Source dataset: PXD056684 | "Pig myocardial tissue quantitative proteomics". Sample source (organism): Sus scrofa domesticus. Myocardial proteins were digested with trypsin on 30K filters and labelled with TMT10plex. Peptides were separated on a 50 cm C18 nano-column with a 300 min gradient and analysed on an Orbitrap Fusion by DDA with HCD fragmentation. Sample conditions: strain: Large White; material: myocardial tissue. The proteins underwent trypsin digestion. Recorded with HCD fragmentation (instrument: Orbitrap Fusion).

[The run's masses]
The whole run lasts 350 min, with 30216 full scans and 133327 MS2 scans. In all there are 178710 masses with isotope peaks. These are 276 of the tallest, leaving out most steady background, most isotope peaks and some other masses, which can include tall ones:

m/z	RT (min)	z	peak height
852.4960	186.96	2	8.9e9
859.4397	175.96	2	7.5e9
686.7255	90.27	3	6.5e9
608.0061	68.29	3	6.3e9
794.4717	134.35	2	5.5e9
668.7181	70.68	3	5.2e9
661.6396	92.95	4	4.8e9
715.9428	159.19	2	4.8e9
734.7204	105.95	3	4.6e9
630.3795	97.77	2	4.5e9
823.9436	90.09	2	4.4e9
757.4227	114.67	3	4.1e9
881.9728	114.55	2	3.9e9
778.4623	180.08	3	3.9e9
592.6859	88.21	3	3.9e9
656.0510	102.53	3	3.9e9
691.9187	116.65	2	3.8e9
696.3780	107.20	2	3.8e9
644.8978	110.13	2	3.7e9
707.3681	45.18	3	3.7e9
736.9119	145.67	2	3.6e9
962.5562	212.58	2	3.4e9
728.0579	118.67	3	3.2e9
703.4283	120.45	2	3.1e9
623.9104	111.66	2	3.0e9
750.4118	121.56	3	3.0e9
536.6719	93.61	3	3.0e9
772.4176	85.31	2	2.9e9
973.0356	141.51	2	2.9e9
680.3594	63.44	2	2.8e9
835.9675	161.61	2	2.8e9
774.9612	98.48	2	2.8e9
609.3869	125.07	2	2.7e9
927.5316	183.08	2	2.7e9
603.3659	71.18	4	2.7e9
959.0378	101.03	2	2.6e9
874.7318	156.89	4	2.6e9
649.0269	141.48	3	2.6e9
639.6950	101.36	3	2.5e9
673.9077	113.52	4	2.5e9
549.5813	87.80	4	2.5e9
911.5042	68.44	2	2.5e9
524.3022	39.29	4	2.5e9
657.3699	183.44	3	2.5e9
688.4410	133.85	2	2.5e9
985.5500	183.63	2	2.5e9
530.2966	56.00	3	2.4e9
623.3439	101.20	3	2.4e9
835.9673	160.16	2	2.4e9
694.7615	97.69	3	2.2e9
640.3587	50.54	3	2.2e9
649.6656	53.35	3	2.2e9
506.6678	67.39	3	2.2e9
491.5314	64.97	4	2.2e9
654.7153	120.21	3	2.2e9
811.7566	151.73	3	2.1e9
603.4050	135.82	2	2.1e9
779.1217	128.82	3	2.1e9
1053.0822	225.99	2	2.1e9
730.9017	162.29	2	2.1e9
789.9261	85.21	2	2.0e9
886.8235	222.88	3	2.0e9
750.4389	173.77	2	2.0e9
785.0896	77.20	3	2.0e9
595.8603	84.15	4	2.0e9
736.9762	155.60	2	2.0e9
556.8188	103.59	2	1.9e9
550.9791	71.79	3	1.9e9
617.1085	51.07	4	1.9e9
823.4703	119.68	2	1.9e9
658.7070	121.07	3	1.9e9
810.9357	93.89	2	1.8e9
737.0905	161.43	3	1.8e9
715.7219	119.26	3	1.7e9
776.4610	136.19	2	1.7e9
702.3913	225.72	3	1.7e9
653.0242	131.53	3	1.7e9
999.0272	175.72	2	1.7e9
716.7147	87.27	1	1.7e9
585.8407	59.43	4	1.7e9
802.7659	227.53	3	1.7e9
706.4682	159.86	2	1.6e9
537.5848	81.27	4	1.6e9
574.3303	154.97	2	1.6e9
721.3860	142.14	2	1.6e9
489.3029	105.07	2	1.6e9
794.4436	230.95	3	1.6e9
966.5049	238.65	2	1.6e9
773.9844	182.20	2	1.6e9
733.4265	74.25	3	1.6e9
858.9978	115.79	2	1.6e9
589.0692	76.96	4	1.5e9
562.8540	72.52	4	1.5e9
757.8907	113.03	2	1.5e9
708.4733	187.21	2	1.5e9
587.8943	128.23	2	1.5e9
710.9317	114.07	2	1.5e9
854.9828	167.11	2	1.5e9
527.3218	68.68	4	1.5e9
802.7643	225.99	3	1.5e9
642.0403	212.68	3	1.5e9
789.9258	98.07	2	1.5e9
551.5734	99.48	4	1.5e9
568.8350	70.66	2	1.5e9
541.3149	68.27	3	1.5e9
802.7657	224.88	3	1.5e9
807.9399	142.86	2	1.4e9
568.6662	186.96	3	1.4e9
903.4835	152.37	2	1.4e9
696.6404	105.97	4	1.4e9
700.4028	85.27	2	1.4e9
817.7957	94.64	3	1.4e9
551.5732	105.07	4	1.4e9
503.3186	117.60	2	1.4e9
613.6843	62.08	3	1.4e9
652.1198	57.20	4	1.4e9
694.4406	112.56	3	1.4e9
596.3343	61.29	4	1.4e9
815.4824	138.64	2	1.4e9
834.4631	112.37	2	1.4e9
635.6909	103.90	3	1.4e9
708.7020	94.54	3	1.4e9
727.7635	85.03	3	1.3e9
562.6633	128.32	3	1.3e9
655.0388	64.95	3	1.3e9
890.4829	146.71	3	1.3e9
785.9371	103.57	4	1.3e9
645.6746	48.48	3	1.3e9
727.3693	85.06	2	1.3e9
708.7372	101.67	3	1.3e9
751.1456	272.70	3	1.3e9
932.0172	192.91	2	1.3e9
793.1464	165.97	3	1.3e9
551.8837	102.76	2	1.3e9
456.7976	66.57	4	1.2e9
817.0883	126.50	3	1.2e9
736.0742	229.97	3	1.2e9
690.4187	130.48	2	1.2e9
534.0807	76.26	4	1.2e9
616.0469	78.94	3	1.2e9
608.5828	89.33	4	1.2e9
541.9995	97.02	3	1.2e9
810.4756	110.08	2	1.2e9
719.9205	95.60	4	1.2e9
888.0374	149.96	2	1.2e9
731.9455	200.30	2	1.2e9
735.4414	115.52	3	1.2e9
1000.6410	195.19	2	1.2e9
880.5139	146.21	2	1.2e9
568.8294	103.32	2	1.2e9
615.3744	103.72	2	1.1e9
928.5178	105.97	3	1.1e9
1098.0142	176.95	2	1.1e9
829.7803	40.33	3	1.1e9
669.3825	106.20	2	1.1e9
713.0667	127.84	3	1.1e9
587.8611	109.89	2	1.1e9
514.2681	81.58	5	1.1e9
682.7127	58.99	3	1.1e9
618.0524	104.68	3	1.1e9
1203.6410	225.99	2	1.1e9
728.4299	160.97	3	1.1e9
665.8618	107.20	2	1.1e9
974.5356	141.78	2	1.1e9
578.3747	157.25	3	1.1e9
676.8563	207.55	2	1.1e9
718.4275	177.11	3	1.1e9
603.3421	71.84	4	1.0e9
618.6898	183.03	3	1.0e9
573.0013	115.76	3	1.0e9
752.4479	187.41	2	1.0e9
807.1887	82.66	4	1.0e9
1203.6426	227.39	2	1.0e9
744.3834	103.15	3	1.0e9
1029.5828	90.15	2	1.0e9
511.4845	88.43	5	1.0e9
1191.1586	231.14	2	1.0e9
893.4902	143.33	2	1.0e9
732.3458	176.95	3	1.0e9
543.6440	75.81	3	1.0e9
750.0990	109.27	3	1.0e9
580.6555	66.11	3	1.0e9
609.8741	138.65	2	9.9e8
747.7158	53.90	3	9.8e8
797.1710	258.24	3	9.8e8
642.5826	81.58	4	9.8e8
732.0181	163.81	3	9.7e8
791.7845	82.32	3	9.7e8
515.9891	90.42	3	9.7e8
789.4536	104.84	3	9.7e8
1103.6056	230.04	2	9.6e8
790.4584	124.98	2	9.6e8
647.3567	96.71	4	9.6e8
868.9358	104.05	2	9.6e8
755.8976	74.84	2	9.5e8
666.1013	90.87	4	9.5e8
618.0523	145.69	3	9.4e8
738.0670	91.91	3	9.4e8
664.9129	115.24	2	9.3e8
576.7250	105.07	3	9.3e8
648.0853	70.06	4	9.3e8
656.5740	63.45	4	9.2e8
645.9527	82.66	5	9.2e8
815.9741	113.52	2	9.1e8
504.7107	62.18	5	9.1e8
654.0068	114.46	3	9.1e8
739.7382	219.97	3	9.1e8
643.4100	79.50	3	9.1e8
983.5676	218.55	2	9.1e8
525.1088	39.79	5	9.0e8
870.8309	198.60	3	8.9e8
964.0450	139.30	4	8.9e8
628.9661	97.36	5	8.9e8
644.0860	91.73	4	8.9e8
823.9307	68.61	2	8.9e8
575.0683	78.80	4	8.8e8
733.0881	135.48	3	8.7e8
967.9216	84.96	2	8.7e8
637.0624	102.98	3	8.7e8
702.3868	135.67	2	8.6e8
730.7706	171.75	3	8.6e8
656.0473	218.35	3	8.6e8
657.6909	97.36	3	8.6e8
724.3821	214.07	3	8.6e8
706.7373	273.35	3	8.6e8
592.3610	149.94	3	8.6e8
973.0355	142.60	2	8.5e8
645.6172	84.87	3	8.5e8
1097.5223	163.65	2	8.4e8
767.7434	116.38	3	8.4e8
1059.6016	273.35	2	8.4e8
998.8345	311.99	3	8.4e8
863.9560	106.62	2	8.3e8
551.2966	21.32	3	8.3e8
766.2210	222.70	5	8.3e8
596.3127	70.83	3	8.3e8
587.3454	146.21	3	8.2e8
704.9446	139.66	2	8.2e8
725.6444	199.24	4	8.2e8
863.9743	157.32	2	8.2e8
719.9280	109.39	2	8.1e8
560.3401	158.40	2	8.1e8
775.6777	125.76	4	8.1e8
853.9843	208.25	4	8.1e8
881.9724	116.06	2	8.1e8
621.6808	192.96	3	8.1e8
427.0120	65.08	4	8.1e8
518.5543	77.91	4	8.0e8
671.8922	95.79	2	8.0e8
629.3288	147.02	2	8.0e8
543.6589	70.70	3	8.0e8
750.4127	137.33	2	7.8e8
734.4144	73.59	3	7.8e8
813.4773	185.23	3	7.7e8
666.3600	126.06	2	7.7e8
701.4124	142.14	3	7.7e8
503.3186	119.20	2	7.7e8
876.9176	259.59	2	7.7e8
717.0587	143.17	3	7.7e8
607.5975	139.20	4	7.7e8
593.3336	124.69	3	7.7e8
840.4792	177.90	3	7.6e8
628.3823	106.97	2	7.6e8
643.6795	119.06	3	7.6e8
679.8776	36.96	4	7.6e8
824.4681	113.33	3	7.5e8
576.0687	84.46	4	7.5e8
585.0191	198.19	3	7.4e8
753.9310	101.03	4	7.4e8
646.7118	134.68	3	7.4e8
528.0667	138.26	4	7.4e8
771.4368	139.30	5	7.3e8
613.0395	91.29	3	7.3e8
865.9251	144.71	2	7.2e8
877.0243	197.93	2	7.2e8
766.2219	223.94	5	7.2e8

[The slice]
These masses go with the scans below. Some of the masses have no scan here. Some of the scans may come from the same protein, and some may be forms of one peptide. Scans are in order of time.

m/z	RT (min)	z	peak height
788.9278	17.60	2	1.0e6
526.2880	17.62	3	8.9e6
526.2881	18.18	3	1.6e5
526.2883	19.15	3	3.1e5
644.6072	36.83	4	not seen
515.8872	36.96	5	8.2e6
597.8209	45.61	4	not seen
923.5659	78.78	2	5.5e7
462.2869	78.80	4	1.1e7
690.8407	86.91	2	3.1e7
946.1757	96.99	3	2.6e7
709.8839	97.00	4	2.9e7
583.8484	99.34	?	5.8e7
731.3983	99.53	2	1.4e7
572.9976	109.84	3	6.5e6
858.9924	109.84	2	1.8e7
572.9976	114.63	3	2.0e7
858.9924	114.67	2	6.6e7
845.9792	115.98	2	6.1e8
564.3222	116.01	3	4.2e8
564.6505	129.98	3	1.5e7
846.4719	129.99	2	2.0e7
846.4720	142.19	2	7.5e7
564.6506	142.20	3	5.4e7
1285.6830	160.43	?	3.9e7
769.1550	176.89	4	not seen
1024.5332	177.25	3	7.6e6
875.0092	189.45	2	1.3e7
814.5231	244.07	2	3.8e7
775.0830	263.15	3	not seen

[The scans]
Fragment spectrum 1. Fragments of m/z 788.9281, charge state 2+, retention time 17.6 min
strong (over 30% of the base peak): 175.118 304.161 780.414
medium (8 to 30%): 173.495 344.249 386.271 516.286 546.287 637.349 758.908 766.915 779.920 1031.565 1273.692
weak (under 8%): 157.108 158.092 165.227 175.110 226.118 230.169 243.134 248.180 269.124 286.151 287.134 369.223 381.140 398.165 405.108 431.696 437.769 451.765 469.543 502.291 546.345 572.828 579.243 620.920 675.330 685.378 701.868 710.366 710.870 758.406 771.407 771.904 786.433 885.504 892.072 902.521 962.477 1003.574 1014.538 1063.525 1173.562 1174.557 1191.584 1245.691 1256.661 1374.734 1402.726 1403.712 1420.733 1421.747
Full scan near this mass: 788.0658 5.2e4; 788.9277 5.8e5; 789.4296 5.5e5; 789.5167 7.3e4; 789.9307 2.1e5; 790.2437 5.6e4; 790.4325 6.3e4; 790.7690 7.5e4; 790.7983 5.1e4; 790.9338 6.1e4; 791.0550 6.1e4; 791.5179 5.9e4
Potential peptides: {"[+229.1629]-RQTSTVELEER": "confident, 99%"}
Source protein: Myomesin-3 (MYOM3, A0A4X1VWS4)
Fragment assignments: y1-H2O (157.11), y1-NH3 (158.09), y1 (175.12), cleaved tag (230.17), internal EL (243.13), y2-H2O (286.15), y2-NH3 (287.13), y2 (304.16), b1 (386.27), b6++ (451.77), b7++ (516.29), y4 (546.29), b8++ (572.83), b9++ (637.35), y5 (675.33), b4-NH3 (685.38), b10++ (701.87), prec-H2O++ (779.92), prec-NH3++ (780.41), b5-NH3 (786.43), b6-NH3 (885.50), b6 (902.52), y8 (962.48), a7 (1003.57), b7-NH3 (1014.54), b7 (1031.57), y9 (1063.53), y10-H2O (1173.56), y10-NH3 (1174.56), y10 (1191.58), a9 (1245.69), b9-NH3 (1256.66), b9 (1273.69), a10 (1374.73), b10 (1402.73)

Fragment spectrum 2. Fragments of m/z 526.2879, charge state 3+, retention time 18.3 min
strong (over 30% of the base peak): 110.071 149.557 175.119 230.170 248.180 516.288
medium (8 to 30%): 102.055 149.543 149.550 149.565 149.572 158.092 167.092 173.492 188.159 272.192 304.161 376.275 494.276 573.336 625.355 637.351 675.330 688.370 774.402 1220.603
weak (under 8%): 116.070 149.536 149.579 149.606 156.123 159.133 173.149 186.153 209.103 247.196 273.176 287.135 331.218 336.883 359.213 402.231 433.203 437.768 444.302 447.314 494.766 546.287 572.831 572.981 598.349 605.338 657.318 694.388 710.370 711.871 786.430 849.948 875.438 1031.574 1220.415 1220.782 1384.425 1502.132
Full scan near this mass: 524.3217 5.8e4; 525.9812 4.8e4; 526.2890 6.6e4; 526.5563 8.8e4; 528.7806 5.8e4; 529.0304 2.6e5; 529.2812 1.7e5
Same neutral mass as scan 1, in a different charge state. Recurring here: scan 1's b7, b7++, b8++, b9++, y1, y2, y4 and y5.
Potential peptides: {"[+229.1629]-RQTSTVELEER": "confident, 99%"}
Source protein: Myomesin-3 (MYOM3, A0A4X1VWS4)
Fragment assignments: imm E (102.06), y1-NH3 (158.09), y1 (175.12), cleaved tag (230.17), y2-NH3 (287.14), y2 (304.16), b5++ (402.23), y3 (433.20), b7++ (516.29), y4 (546.29), b8++ (572.83), b3-NH3 (598.35), b9++ (637.35), y5-H2O (657.32), y5 (675.33), y6 (774.40), b5-NH3 (786.43), y7 (875.44), b7 (1031.57)

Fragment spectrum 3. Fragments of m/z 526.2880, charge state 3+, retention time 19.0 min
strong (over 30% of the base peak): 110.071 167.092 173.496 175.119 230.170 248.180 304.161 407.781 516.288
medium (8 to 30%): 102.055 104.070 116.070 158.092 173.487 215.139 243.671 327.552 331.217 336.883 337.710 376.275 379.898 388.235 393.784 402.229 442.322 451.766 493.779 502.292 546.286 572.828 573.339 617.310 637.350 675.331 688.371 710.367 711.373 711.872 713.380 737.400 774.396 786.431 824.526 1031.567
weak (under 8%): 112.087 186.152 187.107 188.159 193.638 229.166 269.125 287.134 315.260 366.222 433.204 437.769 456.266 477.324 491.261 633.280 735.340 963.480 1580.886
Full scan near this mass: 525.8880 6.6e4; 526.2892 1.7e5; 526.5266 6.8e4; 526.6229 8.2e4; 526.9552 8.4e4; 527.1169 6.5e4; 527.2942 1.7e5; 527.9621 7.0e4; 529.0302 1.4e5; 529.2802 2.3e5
Same precursor as scan 2. Recurring here: scan 2's b8++, b9++, y1, y2, y3, y4, y5 and y6.
Potential peptides: {"[+229.1629]-RQTSTVELEER": "confident, 99%"}
Source protein: Myomesin-3 (MYOM3, A0A4X1VWS4)
Fragment assignments: imm E (102.06), imm R-NH3 (112.09), y1-NH3 (158.09), y1 (175.12), b1++ (193.64), cleaved tag (230.17), y2-NH3 (287.13), y2 (304.16), b5++ (402.23), y3 (433.20), b6++ (451.77), b7++ (516.29), y4 (546.29), b8++ (572.83), b9++ (637.35), y5 (675.33), y6 (774.40), b5-NH3 (786.43), b7 (1031.57)

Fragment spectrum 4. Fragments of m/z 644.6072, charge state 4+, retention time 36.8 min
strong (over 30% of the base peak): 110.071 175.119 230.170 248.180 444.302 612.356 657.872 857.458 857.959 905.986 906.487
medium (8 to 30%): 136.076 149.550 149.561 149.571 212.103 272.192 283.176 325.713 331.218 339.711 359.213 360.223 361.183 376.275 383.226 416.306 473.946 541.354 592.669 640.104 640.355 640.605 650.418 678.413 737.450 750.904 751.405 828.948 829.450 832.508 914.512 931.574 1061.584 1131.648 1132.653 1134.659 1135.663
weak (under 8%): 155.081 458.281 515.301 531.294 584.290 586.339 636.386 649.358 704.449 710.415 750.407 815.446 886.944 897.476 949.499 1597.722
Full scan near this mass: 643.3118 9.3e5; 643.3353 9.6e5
Potential peptides: {"[+229.1629]-TLPHSPGGVGEPRPPQTVQVHR": "confident, 98%"}
Source protein: Myomesin-3 (MYOM3, A0A4X1VWS4)
Fragment assignments: imm H (110.07), internal PG (155.08), y1 (175.12), internal PGG (212.10), cleaved tag (230.17), b1 (331.22), b4++ (339.71), b5++ (383.23), a2 (416.31), b2 (444.30), y9++ (531.29), b3 (541.35), prec-H2O++++ (640.10), prec-NH3++++ (640.36), prec-NH3++++ isotope (640.61), y11-NH3++ (649.36), a4 (650.42), y11++ (657.87), b4 (678.41), y13++ (750.90), y13++ isotope (751.41), y15++ (828.95), y15++ isotope (829.45), y16++ (857.46), y16++ isotope (857.96), y17-NH3++ (897.48), y17++ (905.99), y17++ isotope (906.49), y18++ (949.50), y9 (1061.58)
Further peaks fit a co-eluting peptide: [+229.1629]-EVGAGTAVK[+229.1629] (2+), giving y1 (376.28), b2 (458.28), b3 (515.30), b4 (586.34), y5 (704.45), b7 (815.45), y7 (832.51), b8 (914.51), y8 (931.57)

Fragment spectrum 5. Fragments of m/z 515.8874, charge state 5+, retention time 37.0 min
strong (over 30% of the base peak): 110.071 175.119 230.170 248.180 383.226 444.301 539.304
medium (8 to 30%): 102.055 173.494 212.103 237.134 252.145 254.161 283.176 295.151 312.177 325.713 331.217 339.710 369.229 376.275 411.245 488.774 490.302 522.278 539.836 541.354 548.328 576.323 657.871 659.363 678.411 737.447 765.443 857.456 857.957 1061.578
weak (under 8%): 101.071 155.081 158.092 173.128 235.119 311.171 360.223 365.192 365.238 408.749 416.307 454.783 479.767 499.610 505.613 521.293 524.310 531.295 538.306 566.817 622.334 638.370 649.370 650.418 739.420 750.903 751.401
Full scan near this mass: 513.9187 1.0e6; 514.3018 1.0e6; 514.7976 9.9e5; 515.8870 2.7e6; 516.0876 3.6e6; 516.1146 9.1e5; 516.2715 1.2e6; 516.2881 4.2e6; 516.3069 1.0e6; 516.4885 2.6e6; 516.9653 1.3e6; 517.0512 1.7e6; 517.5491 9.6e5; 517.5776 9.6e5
Same neutral mass as scan 4, at another charge and at about the same time. Recurring here: scan 4's b4++, b5++, y1, y9, y9++, y11++, y13++ and y16++.
Potential peptides: {"[+229.1629]-TLPHSPGGVGEPRPPQTVQVHR": "confident, 99%"}
Source protein: Myomesin-3 (MYOM3, A0A4X1VWS4)
Fragment assignments: imm Q (101.07), imm E (102.06), imm H (110.07), internal PG (155.08), y1-NH3 (158.09), y1 (175.12), internal PGG (212.10), cleaved tag (230.17), internal PH (235.12), internal VH (237.13), internal PR (254.16), y2-NH3 (295.15), internal PGGV (311.17), y2 (312.18), b1 (331.22), b4++ (339.71), internal QVH (365.19), b5++ (383.23), y3 (411.25), a2 (416.31), b2 (444.30), b8-H2O++ (479.77), b8++ (488.77), b13+++ (505.61), y4-H2O (521.29), y4-NH3 (522.28), y9++ (531.30), b9++ (538.31), y4 (539.30), b3 (541.35), b10++ (566.82), internal PRPPQ (576.32), b11-H2O++ (622.33), y5 (638.37), a4 (650.42), y11++ (657.87), b4 (678.41), a5 (737.45), y6 (739.42), y13++ (750.90), y13++ isotope (751.40), b5 (765.44), y16++ (857.46), y16++ isotope (857.96), y9 (1061.58)

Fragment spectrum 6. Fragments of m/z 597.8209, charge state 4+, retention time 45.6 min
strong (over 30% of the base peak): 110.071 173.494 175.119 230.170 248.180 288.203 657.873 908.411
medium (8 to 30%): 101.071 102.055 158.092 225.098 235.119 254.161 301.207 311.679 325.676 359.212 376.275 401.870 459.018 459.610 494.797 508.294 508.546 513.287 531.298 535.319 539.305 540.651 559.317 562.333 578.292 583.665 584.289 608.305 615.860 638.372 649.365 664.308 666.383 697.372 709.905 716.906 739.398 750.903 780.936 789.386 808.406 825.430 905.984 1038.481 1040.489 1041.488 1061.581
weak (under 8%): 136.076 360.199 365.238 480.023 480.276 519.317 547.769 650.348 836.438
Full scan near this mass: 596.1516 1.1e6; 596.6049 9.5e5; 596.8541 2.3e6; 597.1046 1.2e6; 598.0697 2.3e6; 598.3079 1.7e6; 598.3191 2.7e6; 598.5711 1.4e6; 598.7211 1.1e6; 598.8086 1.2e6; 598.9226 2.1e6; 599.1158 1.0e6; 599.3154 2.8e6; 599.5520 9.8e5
Against scan 4, the neutral mass is about 187.15 Da lighter. The peaks in common include that scan's y1, y9, y9++, y11++, y13++ and y17++.
Potential peptides: {"[+42.0106]-TLPHSPGGVGEPRPPQTVQVHR": "probable, 90%"}
Source protein: Myomesin-3 (MYOM3, A0A4X1VWS4)
Fragment assignments: imm Q (101.07), imm E (102.06), imm H (110.07), y1-NH3 (158.09), y1 (175.12), y9++ (531.30), y4 (539.31), b5 (578.29), y5 (638.37), y11-NH3++ (649.37), y11++ (657.87), y13++ (750.90), b8 (789.39), y17++ (905.98), y9 (1061.58)

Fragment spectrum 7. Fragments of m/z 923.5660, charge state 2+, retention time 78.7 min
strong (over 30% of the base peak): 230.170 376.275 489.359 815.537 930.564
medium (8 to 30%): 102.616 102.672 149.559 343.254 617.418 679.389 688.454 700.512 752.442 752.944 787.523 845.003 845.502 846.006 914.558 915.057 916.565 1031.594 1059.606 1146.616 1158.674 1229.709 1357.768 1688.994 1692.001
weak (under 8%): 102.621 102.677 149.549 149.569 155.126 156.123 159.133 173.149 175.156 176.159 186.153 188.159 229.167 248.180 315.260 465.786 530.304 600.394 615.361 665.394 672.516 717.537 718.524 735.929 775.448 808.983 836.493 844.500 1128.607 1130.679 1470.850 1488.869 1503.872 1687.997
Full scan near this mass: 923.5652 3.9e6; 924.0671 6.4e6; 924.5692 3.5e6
Potential peptides: {"[+229.1629]-LK[+229.1629]DDEVAQLK[+229.1629]": "confident, 99%"}
Source protein: Ceruloplasmin (I3VKE6)
Fragment assignments: cleaved tag (230.17), a1 (315.26), b1 (343.25), y1 (376.28), y2 (489.36), b5++ (530.30), y3-NH3 (600.39), b7++ (615.36), y3 (617.42), a2 (672.52), b8++ (679.39), y4 (688.45), b2 (700.51), b9++ (735.93), y9++ (752.44), y9++ isotope (752.94), y5 (787.52), b3 (815.54), prec-H2O++ (914.56), prec-NH3++ (915.06), y6 (916.57), b4 (930.56), y7 (1031.59), b5 (1059.61), y8-H2O (1128.61), a6 (1130.68), y8 (1146.62), b6 (1158.67), b7 (1229.71), b8 (1357.77), b9 (1470.85), y9 (1503.87)

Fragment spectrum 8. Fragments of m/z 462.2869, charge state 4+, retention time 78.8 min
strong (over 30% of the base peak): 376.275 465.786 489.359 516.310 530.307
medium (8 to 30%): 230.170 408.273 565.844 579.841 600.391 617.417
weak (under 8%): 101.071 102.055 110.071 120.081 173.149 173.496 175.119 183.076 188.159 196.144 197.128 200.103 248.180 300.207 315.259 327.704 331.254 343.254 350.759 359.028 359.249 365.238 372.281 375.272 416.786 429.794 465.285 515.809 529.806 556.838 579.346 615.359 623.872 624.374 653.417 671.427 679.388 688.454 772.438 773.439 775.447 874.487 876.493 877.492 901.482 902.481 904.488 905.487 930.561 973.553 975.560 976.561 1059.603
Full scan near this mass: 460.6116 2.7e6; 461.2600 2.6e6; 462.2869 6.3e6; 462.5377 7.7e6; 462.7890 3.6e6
The same neutral mass as scan 7, at another charge and at about the same time. Shared peaks include scan 7's b5, b5++, b7++, b8++, y1, y2, y3 and y4.
Potential peptides: {"[+229.1629]-LK[+229.1629]DDEVAQLK[+229.1629]": "confident, 99%"}
Source protein: Ceruloplasmin (I3VKE6)
Fragment assignments: imm Q (101.07), imm E (102.06), internal AQ (200.10), cleaved tag (230.17), a1 (315.26), b1 (343.25), b2++ (350.76), y1-NH3 (359.25), y1 (376.28), b3++ (408.27), b4++ (465.79), y2 (489.36), b5++ (530.31), b6++ (579.84), y3-NH3 (600.39), b7++ (615.36), y3 (617.42), y4-NH3 (671.43), b8++ (679.39), y4 (688.45), b4 (930.56), b5 (1059.60)

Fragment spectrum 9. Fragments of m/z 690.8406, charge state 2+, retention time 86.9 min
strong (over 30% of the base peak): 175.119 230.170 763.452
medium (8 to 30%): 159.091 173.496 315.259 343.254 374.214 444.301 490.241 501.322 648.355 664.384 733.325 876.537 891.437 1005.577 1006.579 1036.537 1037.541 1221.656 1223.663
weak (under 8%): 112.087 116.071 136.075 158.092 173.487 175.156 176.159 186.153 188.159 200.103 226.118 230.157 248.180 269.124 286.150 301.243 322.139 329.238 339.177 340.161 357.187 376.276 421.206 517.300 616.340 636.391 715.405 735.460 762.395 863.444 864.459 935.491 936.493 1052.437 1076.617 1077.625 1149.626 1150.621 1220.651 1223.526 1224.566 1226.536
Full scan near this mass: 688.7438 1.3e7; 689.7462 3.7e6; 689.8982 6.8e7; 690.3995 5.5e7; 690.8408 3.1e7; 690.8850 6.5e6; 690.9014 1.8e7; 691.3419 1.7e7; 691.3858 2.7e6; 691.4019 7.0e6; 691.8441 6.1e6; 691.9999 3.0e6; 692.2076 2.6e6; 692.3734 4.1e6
Potential peptides: {"[+229.1629]-VGFDNEWER": "confident, 99%"}
Source protein: Myomesin-3 (MYOM3, A0A4X1VWS4)
Fragment assignments: imm R-NH3 (112.09), y1-NH3 (158.09), imm W (159.09), y1 (175.12), cleaved tag (230.17), y2-H2O (286.15), a1 (301.24), b1 (329.24), y3 (490.24), b4 (648.36), y5 (733.33), b5 (762.40), a6 (863.44), b6 (891.44), y8 (1052.44)
Further peaks fit a co-eluting peptide: [+229.1629]-ITGYVIEAQR (2+), giving y3 (374.21), b2 (444.30), b3 (501.32), y5 (616.34), b4 (664.38), y6 (715.41), b5 (763.45), b6 (876.54), y8 (935.49), b7 (1005.58), y9 (1036.54), b8 (1076.62)

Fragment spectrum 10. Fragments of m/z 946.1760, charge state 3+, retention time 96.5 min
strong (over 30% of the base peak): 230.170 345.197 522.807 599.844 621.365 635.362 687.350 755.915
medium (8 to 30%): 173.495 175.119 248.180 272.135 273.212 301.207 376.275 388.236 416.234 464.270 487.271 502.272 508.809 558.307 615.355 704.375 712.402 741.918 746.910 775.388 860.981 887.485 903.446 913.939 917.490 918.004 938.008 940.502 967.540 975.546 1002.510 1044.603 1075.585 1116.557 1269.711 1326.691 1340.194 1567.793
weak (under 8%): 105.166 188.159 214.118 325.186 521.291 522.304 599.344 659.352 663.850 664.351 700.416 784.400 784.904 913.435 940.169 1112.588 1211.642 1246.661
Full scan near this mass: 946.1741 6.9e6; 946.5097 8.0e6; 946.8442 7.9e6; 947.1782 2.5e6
Potential peptides: {"[+229.1629]-DAAAEK[+229.1629]PGAPGSPLNVQC[+57.0215]LNVNR": "confident, 99%"}
Source protein: Myomesin-3 (MYOM3, A0A4X1VWS4)
Fragment assignments: y1 (175.12), internal NV (214.12), cleaved tag (230.17), y2-NH3 (272.14), internal PLN (325.19), b1 (345.20), b2 (416.23), b3 (487.27), y4 (502.27), b6++ (522.81), b4 (558.31), b8++ (599.84), y5 (615.36), b9++ (635.36), a5 (659.35), y11++ (663.85), y11++ isotope (664.35), b5 (687.35), b11++ (712.40), b12-H2O++ (746.91), b12++ (755.92), y6 (775.39), y14++ (784.40), y14++ isotope (784.90), b14++ (860.98), y7 (903.45), b15++ (918.00), prec-H2O+++ (940.17), prec-NH3+++ (940.50), b16++ (967.54), y8 (1002.51), b6 (1044.60), y18++ (1075.59), y9 (1116.56), y22++ (1246.66), b9 (1269.71), y11 (1326.69), y14 (1567.79)

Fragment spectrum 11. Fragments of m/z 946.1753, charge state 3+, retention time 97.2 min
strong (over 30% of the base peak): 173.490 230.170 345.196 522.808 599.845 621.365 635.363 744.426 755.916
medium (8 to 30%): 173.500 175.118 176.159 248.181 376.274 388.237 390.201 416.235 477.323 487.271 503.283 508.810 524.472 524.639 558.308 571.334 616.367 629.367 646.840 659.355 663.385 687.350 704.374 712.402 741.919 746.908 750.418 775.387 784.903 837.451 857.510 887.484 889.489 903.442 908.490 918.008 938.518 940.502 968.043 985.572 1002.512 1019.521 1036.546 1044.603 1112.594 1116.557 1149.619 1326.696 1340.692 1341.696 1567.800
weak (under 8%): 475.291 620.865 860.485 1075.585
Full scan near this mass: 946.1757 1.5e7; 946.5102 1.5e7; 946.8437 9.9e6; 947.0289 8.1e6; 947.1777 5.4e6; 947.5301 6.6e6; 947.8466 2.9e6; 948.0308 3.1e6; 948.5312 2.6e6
Same precursor as scan 10. The peaks in common include that scan's y1, y6, y7, y8, y9, y11, y14 and y18++.
Potential peptides: {"[+229.1629]-DAAAEK[+229.1629]PGAPGSPLNVQC[+57.0215]LNVNR": "confident, 99%"}
Source protein: Myomesin-3 (MYOM3, A0A4X1VWS4)
Fragment assignments: y1 (175.12), cleaved tag (230.17), b1 (345.20), b2 (416.24), b3 (487.27), b6++ (522.81), b4 (558.31), b7++ (571.33), b8++ (599.85), b9++ (635.36), a5 (659.36), b5 (687.35), b11++ (712.40), b12-H2O++ (746.91), b12++ (755.92), y6 (775.39), y7 (903.44), b15++ (918.01), prec-NH3+++ (940.50), y8 (1002.51), b6 (1044.60), y18++ (1075.59), y9 (1116.56), y11 (1326.70), y14 (1567.80)
Further peaks fit a co-eluting peptide: [+229.1629]-C[+57.0215]LLQIQASSGETK[+229.1629] (2+), giving y1 (376.27), y2 (477.32), b2 (503.28), b3 (616.37), y4 (663.39), b4 (744.43), y5 (750.42), y6 (837.45), b5 (857.51), y7 (908.49), b6 (985.57), y8 (1036.55)

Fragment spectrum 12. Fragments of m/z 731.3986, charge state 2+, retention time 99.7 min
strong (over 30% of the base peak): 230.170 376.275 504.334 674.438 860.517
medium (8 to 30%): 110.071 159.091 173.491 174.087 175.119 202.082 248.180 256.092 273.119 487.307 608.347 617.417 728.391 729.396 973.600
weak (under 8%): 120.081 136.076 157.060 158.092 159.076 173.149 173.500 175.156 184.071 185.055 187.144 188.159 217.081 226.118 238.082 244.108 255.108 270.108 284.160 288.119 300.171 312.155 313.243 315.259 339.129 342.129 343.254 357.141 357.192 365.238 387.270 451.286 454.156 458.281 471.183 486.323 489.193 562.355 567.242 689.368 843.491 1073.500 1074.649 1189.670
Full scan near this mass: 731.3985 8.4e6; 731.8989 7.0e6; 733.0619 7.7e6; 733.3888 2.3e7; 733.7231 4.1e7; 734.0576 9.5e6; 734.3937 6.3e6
Potential peptides: {"NSADTLWGIQK[+229.1629]": "confident, 99%"}
Source protein: Ceruloplasmin (I3VKE6)
Fragment assignments: internal SA (159.08), imm W (159.09), a2 (174.09), b2-H2O (184.07), b2-NH3 (185.06), b2 (202.08), internal DT (217.08), cleaved tag (230.17), internal WG (244.11), b3-H2O (255.11), b3-NH3 (256.09), internal ADT-H2O (270.11), b3 (273.12), internal ADT (288.12), internal LW (300.17), internal LWG (357.19), y1 (376.28), b5-H2O (471.18), y2-H2O (486.32), y6++ (487.31), b5 (489.19), y2 (504.33), y3 (617.42), y4 (674.44), y5-NH3 (843.49), y5 (860.52), y6 (973.60), y7 (1074.65), y8 (1189.67)

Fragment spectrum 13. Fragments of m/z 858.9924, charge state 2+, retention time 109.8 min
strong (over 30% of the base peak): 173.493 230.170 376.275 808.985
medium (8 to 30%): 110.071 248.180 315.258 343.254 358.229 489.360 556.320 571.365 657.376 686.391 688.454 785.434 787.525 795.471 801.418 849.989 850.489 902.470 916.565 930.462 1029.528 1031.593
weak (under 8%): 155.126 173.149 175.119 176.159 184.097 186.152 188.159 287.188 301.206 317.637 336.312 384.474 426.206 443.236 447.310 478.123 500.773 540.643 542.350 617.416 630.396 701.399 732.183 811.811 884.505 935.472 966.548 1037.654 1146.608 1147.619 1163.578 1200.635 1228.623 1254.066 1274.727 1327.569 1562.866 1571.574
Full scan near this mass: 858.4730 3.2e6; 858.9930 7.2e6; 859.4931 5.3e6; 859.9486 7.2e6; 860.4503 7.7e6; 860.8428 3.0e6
Against scan 7, the neutral mass is about 129.15 Da lighter. Shared peaks include that scan's b1, y1, y2, y3, y4, y5, y6 and y7. Moved by the same mass: scan 7's b2 to 571.37, b3 to 686.39, b4 to 801.42, b5 to 930.46, b6 to 1029.53.
Potential peptides: {"[+229.1629]-LK[+100.0160]DDEVAQLK[+229.1629]": "probable, 90%"}
Source protein: Ceruloplasmin (I3VKE6)
Fragment assignments: cleaved tag (230.17), a1 (315.26), b1 (343.25), y1 (376.28), y2 (489.36), b2 (571.37), y3 (617.42), b3 (686.39), y4 (688.45), y5 (787.53), b4 (801.42), prec-H2O++ (849.99), prec-H2O++ isotope (850.49), a5 (902.47), y6 (916.57), b5 (930.46), b6 (1029.53), y7 (1031.59), a8 (1200.64), b8 (1228.62)

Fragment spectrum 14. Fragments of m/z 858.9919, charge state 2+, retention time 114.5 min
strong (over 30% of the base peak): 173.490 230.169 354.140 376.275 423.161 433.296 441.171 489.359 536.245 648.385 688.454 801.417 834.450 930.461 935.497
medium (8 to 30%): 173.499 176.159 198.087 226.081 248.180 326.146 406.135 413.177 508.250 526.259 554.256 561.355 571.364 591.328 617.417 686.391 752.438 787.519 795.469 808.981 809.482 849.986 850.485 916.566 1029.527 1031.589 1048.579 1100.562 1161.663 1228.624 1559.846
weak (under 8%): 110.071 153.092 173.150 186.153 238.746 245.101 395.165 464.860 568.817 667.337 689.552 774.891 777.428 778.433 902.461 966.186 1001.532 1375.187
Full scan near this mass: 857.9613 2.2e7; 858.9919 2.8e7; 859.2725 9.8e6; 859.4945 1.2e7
Same precursor as scan 13, but 5 min later. The peaks in common include scan 13's b8, y1, y2, y3, y4, y5, y6 and y7.
Potential peptides: {"[+229.1629]-LK[+100.0160]DDEVAQLK[+229.1629]": "probable, 90%"}
Source protein: Ceruloplasmin (I3VKE6)
Fragment assignments: cleaved tag (230.17), y1 (376.28), y2 (489.36), b2 (571.36), y3 (617.42), b3 (686.39), y4 (688.45), y5 (787.52), b4 (801.42), prec-H2O++ (849.99), prec-NH3++ (850.49), a5 (902.46), y6 (916.57), b5 (930.46), a6 (1001.53), b6 (1029.53), y7 (1031.59), b7 (1100.56), b8 (1228.62)

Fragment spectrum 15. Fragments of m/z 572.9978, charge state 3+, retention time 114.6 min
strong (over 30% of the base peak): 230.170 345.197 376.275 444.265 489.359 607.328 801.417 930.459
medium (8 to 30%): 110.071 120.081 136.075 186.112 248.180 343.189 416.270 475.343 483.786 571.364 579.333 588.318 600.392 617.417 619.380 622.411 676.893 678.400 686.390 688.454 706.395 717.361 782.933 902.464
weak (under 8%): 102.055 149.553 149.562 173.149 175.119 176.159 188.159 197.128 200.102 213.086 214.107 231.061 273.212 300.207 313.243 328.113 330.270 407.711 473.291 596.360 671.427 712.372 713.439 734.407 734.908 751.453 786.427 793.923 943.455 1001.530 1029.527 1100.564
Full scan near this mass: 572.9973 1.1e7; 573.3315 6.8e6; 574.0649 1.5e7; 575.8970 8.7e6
The same neutral mass as scan 13, in a different charge state, but 5 min later. Recurring here: scan 13's b3, b4, b5, b6, y1, y2, y3 and y4.
Potential peptides: {"[+229.1629]-LK[+100.0160]DDEVAQLK[+229.1629]": "probable, 90%"}
Source protein: Ceruloplasmin (I3VKE6)
Fragment assignments: imm E (102.06), cleaved tag (230.17), y1 (376.28), y2 (489.36), b2 (571.36), y3-NH3 (600.39), y3 (617.42), y4-NH3 (671.43), b3 (686.39), y4 (688.45), b4 (801.42), a5 (902.46), b5 (930.46), a6 (1001.53), b6 (1029.53), b7 (1100.56)

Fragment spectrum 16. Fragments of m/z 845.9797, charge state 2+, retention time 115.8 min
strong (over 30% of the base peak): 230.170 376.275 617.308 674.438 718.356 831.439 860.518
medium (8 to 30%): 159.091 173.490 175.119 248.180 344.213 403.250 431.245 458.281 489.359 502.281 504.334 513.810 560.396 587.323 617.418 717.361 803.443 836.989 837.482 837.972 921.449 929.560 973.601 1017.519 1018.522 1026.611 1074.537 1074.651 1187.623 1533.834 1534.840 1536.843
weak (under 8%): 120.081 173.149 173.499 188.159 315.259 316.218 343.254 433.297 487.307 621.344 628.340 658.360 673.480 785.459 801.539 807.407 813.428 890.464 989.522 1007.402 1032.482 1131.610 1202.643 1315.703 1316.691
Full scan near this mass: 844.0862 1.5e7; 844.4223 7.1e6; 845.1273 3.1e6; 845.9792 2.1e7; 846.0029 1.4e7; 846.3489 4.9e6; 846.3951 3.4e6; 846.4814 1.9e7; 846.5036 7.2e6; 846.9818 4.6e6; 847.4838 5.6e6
Relative to scan 12, the neutral mass is about 229.16 Da heavier. Shared peaks include that scan's y1, y2, y3, y4, y5, y6, y6++ and y7. Shifted by that mass: that scan's b2 to 431.25, b3 to 502.28, b5 to 718.36.
Potential peptides: {"[+229.1629]-NSADTLWGIQK[+229.1629]": "confident, 99%"}
Source protein: Ceruloplasmin (I3VKE6)
Fragment assignments: imm W (159.09), cleaved tag (230.17), a1 (316.22), b1 (344.21), y1 (376.28), a2 (403.25), b2 (431.25), y6++ (487.31), b3 (502.28), y2 (504.33), b4 (617.31), y3 (617.42), y4 (674.44), b5 (718.36), a6 (803.44), b6-H2O (813.43), b6 (831.44), y5 (860.52), y6 (973.60), a7 (989.52), b7 (1017.52), b7 isotope (1018.52), b8 (1074.54), y7 (1074.65), b9 (1187.62)

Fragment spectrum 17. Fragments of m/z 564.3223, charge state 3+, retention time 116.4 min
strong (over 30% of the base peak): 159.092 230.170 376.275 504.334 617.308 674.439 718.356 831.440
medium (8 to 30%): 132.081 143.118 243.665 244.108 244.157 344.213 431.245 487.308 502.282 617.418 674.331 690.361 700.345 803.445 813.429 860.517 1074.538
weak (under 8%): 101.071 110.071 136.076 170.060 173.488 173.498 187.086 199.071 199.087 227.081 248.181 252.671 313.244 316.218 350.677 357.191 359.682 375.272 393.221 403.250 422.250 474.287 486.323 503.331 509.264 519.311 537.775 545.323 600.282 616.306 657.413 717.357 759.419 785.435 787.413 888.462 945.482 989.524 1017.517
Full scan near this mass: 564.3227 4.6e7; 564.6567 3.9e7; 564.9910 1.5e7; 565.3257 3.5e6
The same neutral mass as scan 16, at another charge. Recurring here: that scan's b7, b8, y1, y2, y3, y4, y5 and y6++.
Potential peptides: {"[+229.1629]-NSADTLWGIQK[+229.1629]": "confident, 99%"}
Source protein: Ceruloplasmin (I3VKE6)
Fragment assignments: imm Q (101.07), imm W (159.09), cleaved tag (230.17), internal WG (244.11), y2-NH3++ (244.16), y2++ (252.67), a1 (316.22), b1 (344.21), internal LWG (357.19), y1 (376.28), a2 (403.25), y5-NH3++ (422.25), b2 (431.25), a3 (474.29), y2-H2O (486.32), y6++ (487.31), b3 (502.28), y2 (504.33), b4-NH3 (600.28), b4 (617.31), y3 (617.42), y4-NH3 (657.41), y4 (674.44), a5 (690.36), b5-H2O (700.35), b5 (718.36), a6 (803.45), b6-H2O (813.43), b6 (831.44), y5 (860.52), a7 (989.52), b7 (1017.52), b8 (1074.54)

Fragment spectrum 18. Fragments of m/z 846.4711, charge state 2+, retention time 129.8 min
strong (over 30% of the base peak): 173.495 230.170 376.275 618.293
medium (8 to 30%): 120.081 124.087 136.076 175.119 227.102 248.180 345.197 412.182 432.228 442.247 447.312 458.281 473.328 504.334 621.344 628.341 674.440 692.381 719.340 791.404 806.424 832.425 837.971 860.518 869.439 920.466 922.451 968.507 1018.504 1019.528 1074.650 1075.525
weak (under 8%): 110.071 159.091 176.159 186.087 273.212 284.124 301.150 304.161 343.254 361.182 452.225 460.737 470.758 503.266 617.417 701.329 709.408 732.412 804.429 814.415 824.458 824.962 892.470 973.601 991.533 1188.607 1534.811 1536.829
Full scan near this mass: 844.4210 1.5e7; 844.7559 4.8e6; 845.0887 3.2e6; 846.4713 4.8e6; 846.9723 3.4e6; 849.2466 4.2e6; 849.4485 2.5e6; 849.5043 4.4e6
Against scan 17, this peptide measures about 0.98 Da heavier. Recurring here: that scan's y1, y2, y3, y4 and y5. Moved by the same mass: scan 17's b1 to 345.20, b2 to 432.23, b3 to 503.27, b4 to 618.29, b5 to 719.34.
Potential peptides: {"[+229.1629]-N[+0.9840]SADTLWGIQK[+229.1629]": "confident, 99%"}
Source protein: Ceruloplasmin (I3VKE6)
Fragment assignments: imm W (159.09), cleaved tag (230.17), b1 (345.20), y1 (376.28), b2 (432.23), b3 (503.27), y2 (504.33), y3 (617.42), b4 (618.29), y4 (674.44), b5-H2O (701.33), b5 (719.34), a6 (804.43), b6-H2O (814.42), b6 (832.43), y5 (860.52), y6 (973.60), b7 (1018.50), y7 (1074.65), b8 (1075.53), b9 (1188.61)

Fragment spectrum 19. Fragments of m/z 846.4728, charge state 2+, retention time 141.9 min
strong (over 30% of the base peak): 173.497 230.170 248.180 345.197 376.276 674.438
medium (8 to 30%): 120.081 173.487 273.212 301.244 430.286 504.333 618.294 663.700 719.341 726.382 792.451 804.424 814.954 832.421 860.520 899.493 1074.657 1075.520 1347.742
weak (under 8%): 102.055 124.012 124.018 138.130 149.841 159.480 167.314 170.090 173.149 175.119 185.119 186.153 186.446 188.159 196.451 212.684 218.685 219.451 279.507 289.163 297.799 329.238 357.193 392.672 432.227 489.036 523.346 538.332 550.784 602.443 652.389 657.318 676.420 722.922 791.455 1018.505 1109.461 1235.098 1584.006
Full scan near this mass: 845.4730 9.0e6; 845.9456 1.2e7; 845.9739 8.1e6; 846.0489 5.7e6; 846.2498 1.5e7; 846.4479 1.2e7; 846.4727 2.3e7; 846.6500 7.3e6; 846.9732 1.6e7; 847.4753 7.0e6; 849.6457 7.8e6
Same precursor as scan 18, but 12 min later. Recurring here: scan 18's b6, b7, b8, y1, y2, y4, y5 and y7.
Potential peptides: {"[+229.1629]-N[+0.9840]SADTLWGIQK[+229.1629]": "confident, 99%"}
Source protein: Ceruloplasmin (I3VKE6)
Fragment assignments: cleaved tag (230.17), b1 (345.20), internal LWG (357.19), y1 (376.28), b2 (432.23), y2 (504.33), b4 (618.29), y4 (674.44), b5 (719.34), a6 (804.42), b6 (832.42), y5 (860.52), b7 (1018.51), y7 (1074.66), b8 (1075.52), y10 (1347.74)

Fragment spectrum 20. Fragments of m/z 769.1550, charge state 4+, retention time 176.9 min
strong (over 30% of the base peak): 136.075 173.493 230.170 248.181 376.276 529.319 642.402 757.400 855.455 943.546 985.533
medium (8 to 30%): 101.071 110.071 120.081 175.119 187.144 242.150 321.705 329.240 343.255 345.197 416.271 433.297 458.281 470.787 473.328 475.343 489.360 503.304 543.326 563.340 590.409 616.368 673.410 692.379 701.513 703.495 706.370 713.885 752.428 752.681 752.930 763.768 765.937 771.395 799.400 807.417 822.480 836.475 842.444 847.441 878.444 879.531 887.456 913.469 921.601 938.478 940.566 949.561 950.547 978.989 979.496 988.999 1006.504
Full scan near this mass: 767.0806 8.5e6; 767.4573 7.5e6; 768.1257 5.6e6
Potential peptides: {"[+229.1629]-VSC[+57.0215]AYK[+229.1629]EDEGLYTIQVPSPFGPR picked at isotope +2": "possible, 60%", "[+229.1629]-DLAIQLGMLDPAEK[+229.1629]DEQGM[+15.9949]PVTAR picked at isotope +1": "unlikely, 20%", "another sequence or form": "unlikely, 20%"}
More than one peptide fits the precursor and some of the fragments.
Source protein: a variant or close relative of Myomesin-3 (MYOM3, A0A4X1VWS4), if the peptide is right
Fragment assignments (first sequence): imm Q (101.07), imm F (120.08), imm Y (136.08), y1 (175.12), cleaved tag (230.17), b1 (329.24), b2 (416.27), b8++ (706.37), y7 (757.40), b10++ (799.40), b13-H2O++ (978.99), b13-H2O++ isotope (979.50)

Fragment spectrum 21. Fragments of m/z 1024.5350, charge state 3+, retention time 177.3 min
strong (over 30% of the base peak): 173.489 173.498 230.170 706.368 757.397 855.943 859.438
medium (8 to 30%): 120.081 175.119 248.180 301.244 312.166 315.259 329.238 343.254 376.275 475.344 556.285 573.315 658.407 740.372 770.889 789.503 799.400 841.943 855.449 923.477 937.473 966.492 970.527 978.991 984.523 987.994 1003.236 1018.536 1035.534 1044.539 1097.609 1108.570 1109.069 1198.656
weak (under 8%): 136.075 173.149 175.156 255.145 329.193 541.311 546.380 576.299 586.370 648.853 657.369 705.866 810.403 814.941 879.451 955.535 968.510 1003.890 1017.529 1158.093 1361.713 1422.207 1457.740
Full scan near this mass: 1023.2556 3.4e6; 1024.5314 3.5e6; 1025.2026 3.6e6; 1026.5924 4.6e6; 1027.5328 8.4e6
Potential peptides: {"[+229.1629]-VSC[+57.0215]AYK[+229.1629]EDEGLYTIQVPSPFGPR": "confident, 99%"}
Source protein: a variant or close relative of Myomesin-3 (MYOM3, A0A4X1VWS4)
Fragment assignments: imm F (120.08), imm Y (136.08), y1 (175.12), cleaved tag (230.17), y2-NH3 (255.15), a1 (301.24), y3-NH3 (312.17), y3 (329.19), b1 (329.24), y5-NH3 (556.29), y5 (573.32), b3 (576.30), b7++ (648.85), b8++ (706.37), y7-NH3 (740.37), y7 (757.40), b9++ (770.89), b10++ (799.40), b5 (810.40), b11++ (855.94), y16-H2O++ (879.45), b12++ (937.47), b13-H2O++ (978.99), y9 (984.52), b13++ (987.99), prec-H2O+++ (1018.54), b14-H2O++ (1035.53), b14++ (1044.54), y10 (1097.61), b15++ (1108.57), b15++ isotope (1109.07), b16++ (1158.09), y11 (1198.66), y12 (1361.71)

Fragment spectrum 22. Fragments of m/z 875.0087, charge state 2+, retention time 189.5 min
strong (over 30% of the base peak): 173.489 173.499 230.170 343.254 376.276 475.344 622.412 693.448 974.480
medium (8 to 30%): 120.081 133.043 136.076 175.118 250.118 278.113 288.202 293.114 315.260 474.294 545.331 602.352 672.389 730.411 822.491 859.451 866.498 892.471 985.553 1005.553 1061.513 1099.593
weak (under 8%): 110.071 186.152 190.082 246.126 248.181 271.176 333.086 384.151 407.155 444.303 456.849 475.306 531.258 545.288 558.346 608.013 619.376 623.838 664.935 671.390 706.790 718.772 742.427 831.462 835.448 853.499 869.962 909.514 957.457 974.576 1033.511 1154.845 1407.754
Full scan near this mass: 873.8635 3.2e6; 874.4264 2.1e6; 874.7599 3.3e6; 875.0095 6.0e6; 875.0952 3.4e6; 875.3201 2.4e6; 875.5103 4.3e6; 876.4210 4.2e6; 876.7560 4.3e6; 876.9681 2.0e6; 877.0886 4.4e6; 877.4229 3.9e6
Potential peptides: {"[+229.1629]-ITNNYGLLTLEIR": "confident, 99%"}
Source protein: Myomesin-3 (MYOM3, A0A4X1VWS4)
Fragment assignments: imm Y (136.08), y1 (175.12), cleaved tag (230.17), y2-NH3 (271.18), y2 (288.20), a1 (315.26), b1 (343.25), b2 (444.30), b3 (558.35), b4 (672.39), b5 (835.45), prec-NH3++ (866.50), b6 (892.47), b7 (1005.55)

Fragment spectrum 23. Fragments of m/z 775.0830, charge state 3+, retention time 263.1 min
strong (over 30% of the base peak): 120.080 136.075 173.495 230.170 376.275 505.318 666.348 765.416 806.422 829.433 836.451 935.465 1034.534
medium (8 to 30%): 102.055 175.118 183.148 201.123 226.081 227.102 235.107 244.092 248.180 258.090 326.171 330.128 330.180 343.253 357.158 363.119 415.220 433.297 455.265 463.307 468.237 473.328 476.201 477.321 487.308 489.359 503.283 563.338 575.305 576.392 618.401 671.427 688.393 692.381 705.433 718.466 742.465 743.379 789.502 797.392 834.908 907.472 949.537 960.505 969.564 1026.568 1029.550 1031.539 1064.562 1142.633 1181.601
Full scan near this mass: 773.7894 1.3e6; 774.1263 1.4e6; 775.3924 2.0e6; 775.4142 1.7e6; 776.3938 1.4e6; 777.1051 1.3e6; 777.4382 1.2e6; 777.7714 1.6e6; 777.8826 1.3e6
Potential peptides: {"[+229.1629]-YGIENEVFLSLPC[+57.0215]VLNAR": "confident, 99%"}
Source protein: Ceruloplasmin (I3VKE6)
Fragment assignments: imm E (102.06), imm F (120.08), imm Y (136.08), y1 (175.12), cleaved tag (230.17), internal PC[+57.0215]V (357.16), y7++ (415.22), b3 (563.34), b4 (692.38), b5 (806.42), y7 (829.43), a6 (907.47), b6 (935.47), y9 (1029.55), b7 (1034.53), y10 (1142.63), b8 (1181.60)

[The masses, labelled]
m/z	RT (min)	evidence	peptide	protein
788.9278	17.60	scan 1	[+229.1629]-RQTSTVELEER	MYOM3
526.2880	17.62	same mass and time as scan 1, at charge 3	[+229.1629]-RQTSTVELEER	MYOM3
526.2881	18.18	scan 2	[+229.1629]-RQTSTVELEER	MYOM3
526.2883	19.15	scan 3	[+229.1629]-RQTSTVELEER	MYOM3
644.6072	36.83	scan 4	[+229.1629]-TLPHSPGGVGEPRPPQTVQVHR	MYOM3
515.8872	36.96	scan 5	[+229.1629]-TLPHSPGGVGEPRPPQTVQVHR	MYOM3
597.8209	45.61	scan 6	[+42.0106]-TLPHSPGGVGEPRPPQTVQVHR	MYOM3
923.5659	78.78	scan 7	[+229.1629]-LK[+229.1629]DDEVAQLK[+229.1629]	Ceruloplasmin (I3VKE6)
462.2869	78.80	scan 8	[+229.1629]-LK[+229.1629]DDEVAQLK[+229.1629]	Ceruloplasmin (I3VKE6)
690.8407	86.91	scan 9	[+229.1629]-VGFDNEWER	MYOM3
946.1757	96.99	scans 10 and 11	[+229.1629]-DAAAEK[+229.1629]PGAPGSPLNVQC[+57.0215]LNVNR	MYOM3
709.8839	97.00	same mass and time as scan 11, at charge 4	[+229.1629]-DAAAEK[+229.1629]PGAPGSPLNVQC[+57.0215]LNVNR	MYOM3
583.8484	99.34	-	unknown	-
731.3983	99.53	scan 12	NSADTLWGIQK[+229.1629]	Ceruloplasmin (I3VKE6)
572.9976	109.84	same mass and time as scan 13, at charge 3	[+229.1629]-LK[+100.0160]DDEVAQLK[+229.1629]	Ceruloplasmin (I3VKE6)
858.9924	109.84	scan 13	[+229.1629]-LK[+100.0160]DDEVAQLK[+229.1629]	Ceruloplasmin (I3VKE6)
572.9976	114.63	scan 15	[+229.1629]-LK[+100.0160]DDEVAQLK[+229.1629]	Ceruloplasmin (I3VKE6)
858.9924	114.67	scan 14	[+229.1629]-LK[+100.0160]DDEVAQLK[+229.1629]	Ceruloplasmin (I3VKE6)
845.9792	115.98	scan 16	[+229.1629]-NSADTLWGIQK[+229.1629]	Ceruloplasmin (I3VKE6)
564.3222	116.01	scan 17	[+229.1629]-NSADTLWGIQK[+229.1629]	Ceruloplasmin (I3VKE6)
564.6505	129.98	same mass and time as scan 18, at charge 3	[+229.1629]-N[+0.9840]SADTLWGIQK[+229.1629]	Ceruloplasmin (I3VKE6)
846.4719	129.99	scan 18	[+229.1629]-N[+0.9840]SADTLWGIQK[+229.1629]	Ceruloplasmin (I3VKE6)
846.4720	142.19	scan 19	[+229.1629]-N[+0.9840]SADTLWGIQK[+229.1629]	Ceruloplasmin (I3VKE6)
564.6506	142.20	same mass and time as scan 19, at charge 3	[+229.1629]-N[+0.9840]SADTLWGIQK[+229.1629]	Ceruloplasmin (I3VKE6)
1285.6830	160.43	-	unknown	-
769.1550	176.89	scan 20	[+229.1629]-VSC[+57.0215]AYK[+229.1629]EDEGLYTIQVPSPFGPR picked at isotope +2 (uncertain)	a variant or close relative of MYOM3, if the peptide is right
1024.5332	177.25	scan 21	[+229.1629]-VSC[+57.0215]AYK[+229.1629]EDEGLYTIQVPSPFGPR	a variant or close relative of MYOM3
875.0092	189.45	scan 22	[+229.1629]-ITNNYGLLTLEIR	MYOM3
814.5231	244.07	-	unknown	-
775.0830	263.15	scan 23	[+229.1629]-YGIENEVFLSLPC[+57.0215]VLNAR	Ceruloplasmin (I3VKE6)

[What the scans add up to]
- Scans 1, 2, 3, 4, 5, 6, 9, 10, 11, 21 and 22: 6 peptides of Myomesin-3 (MYOM3, A0A4X1VWS4) or of its close relatives. Scan 20 may belong here too.
- Scans 7, 8, 12, 13, 14, 15, 16, 17, 18, 19 and 23: 3 peptides of Ceruloplasmin (I3VKE6). These scans cover residues 1048-1065 and 1075-1095 of its 1100 residues.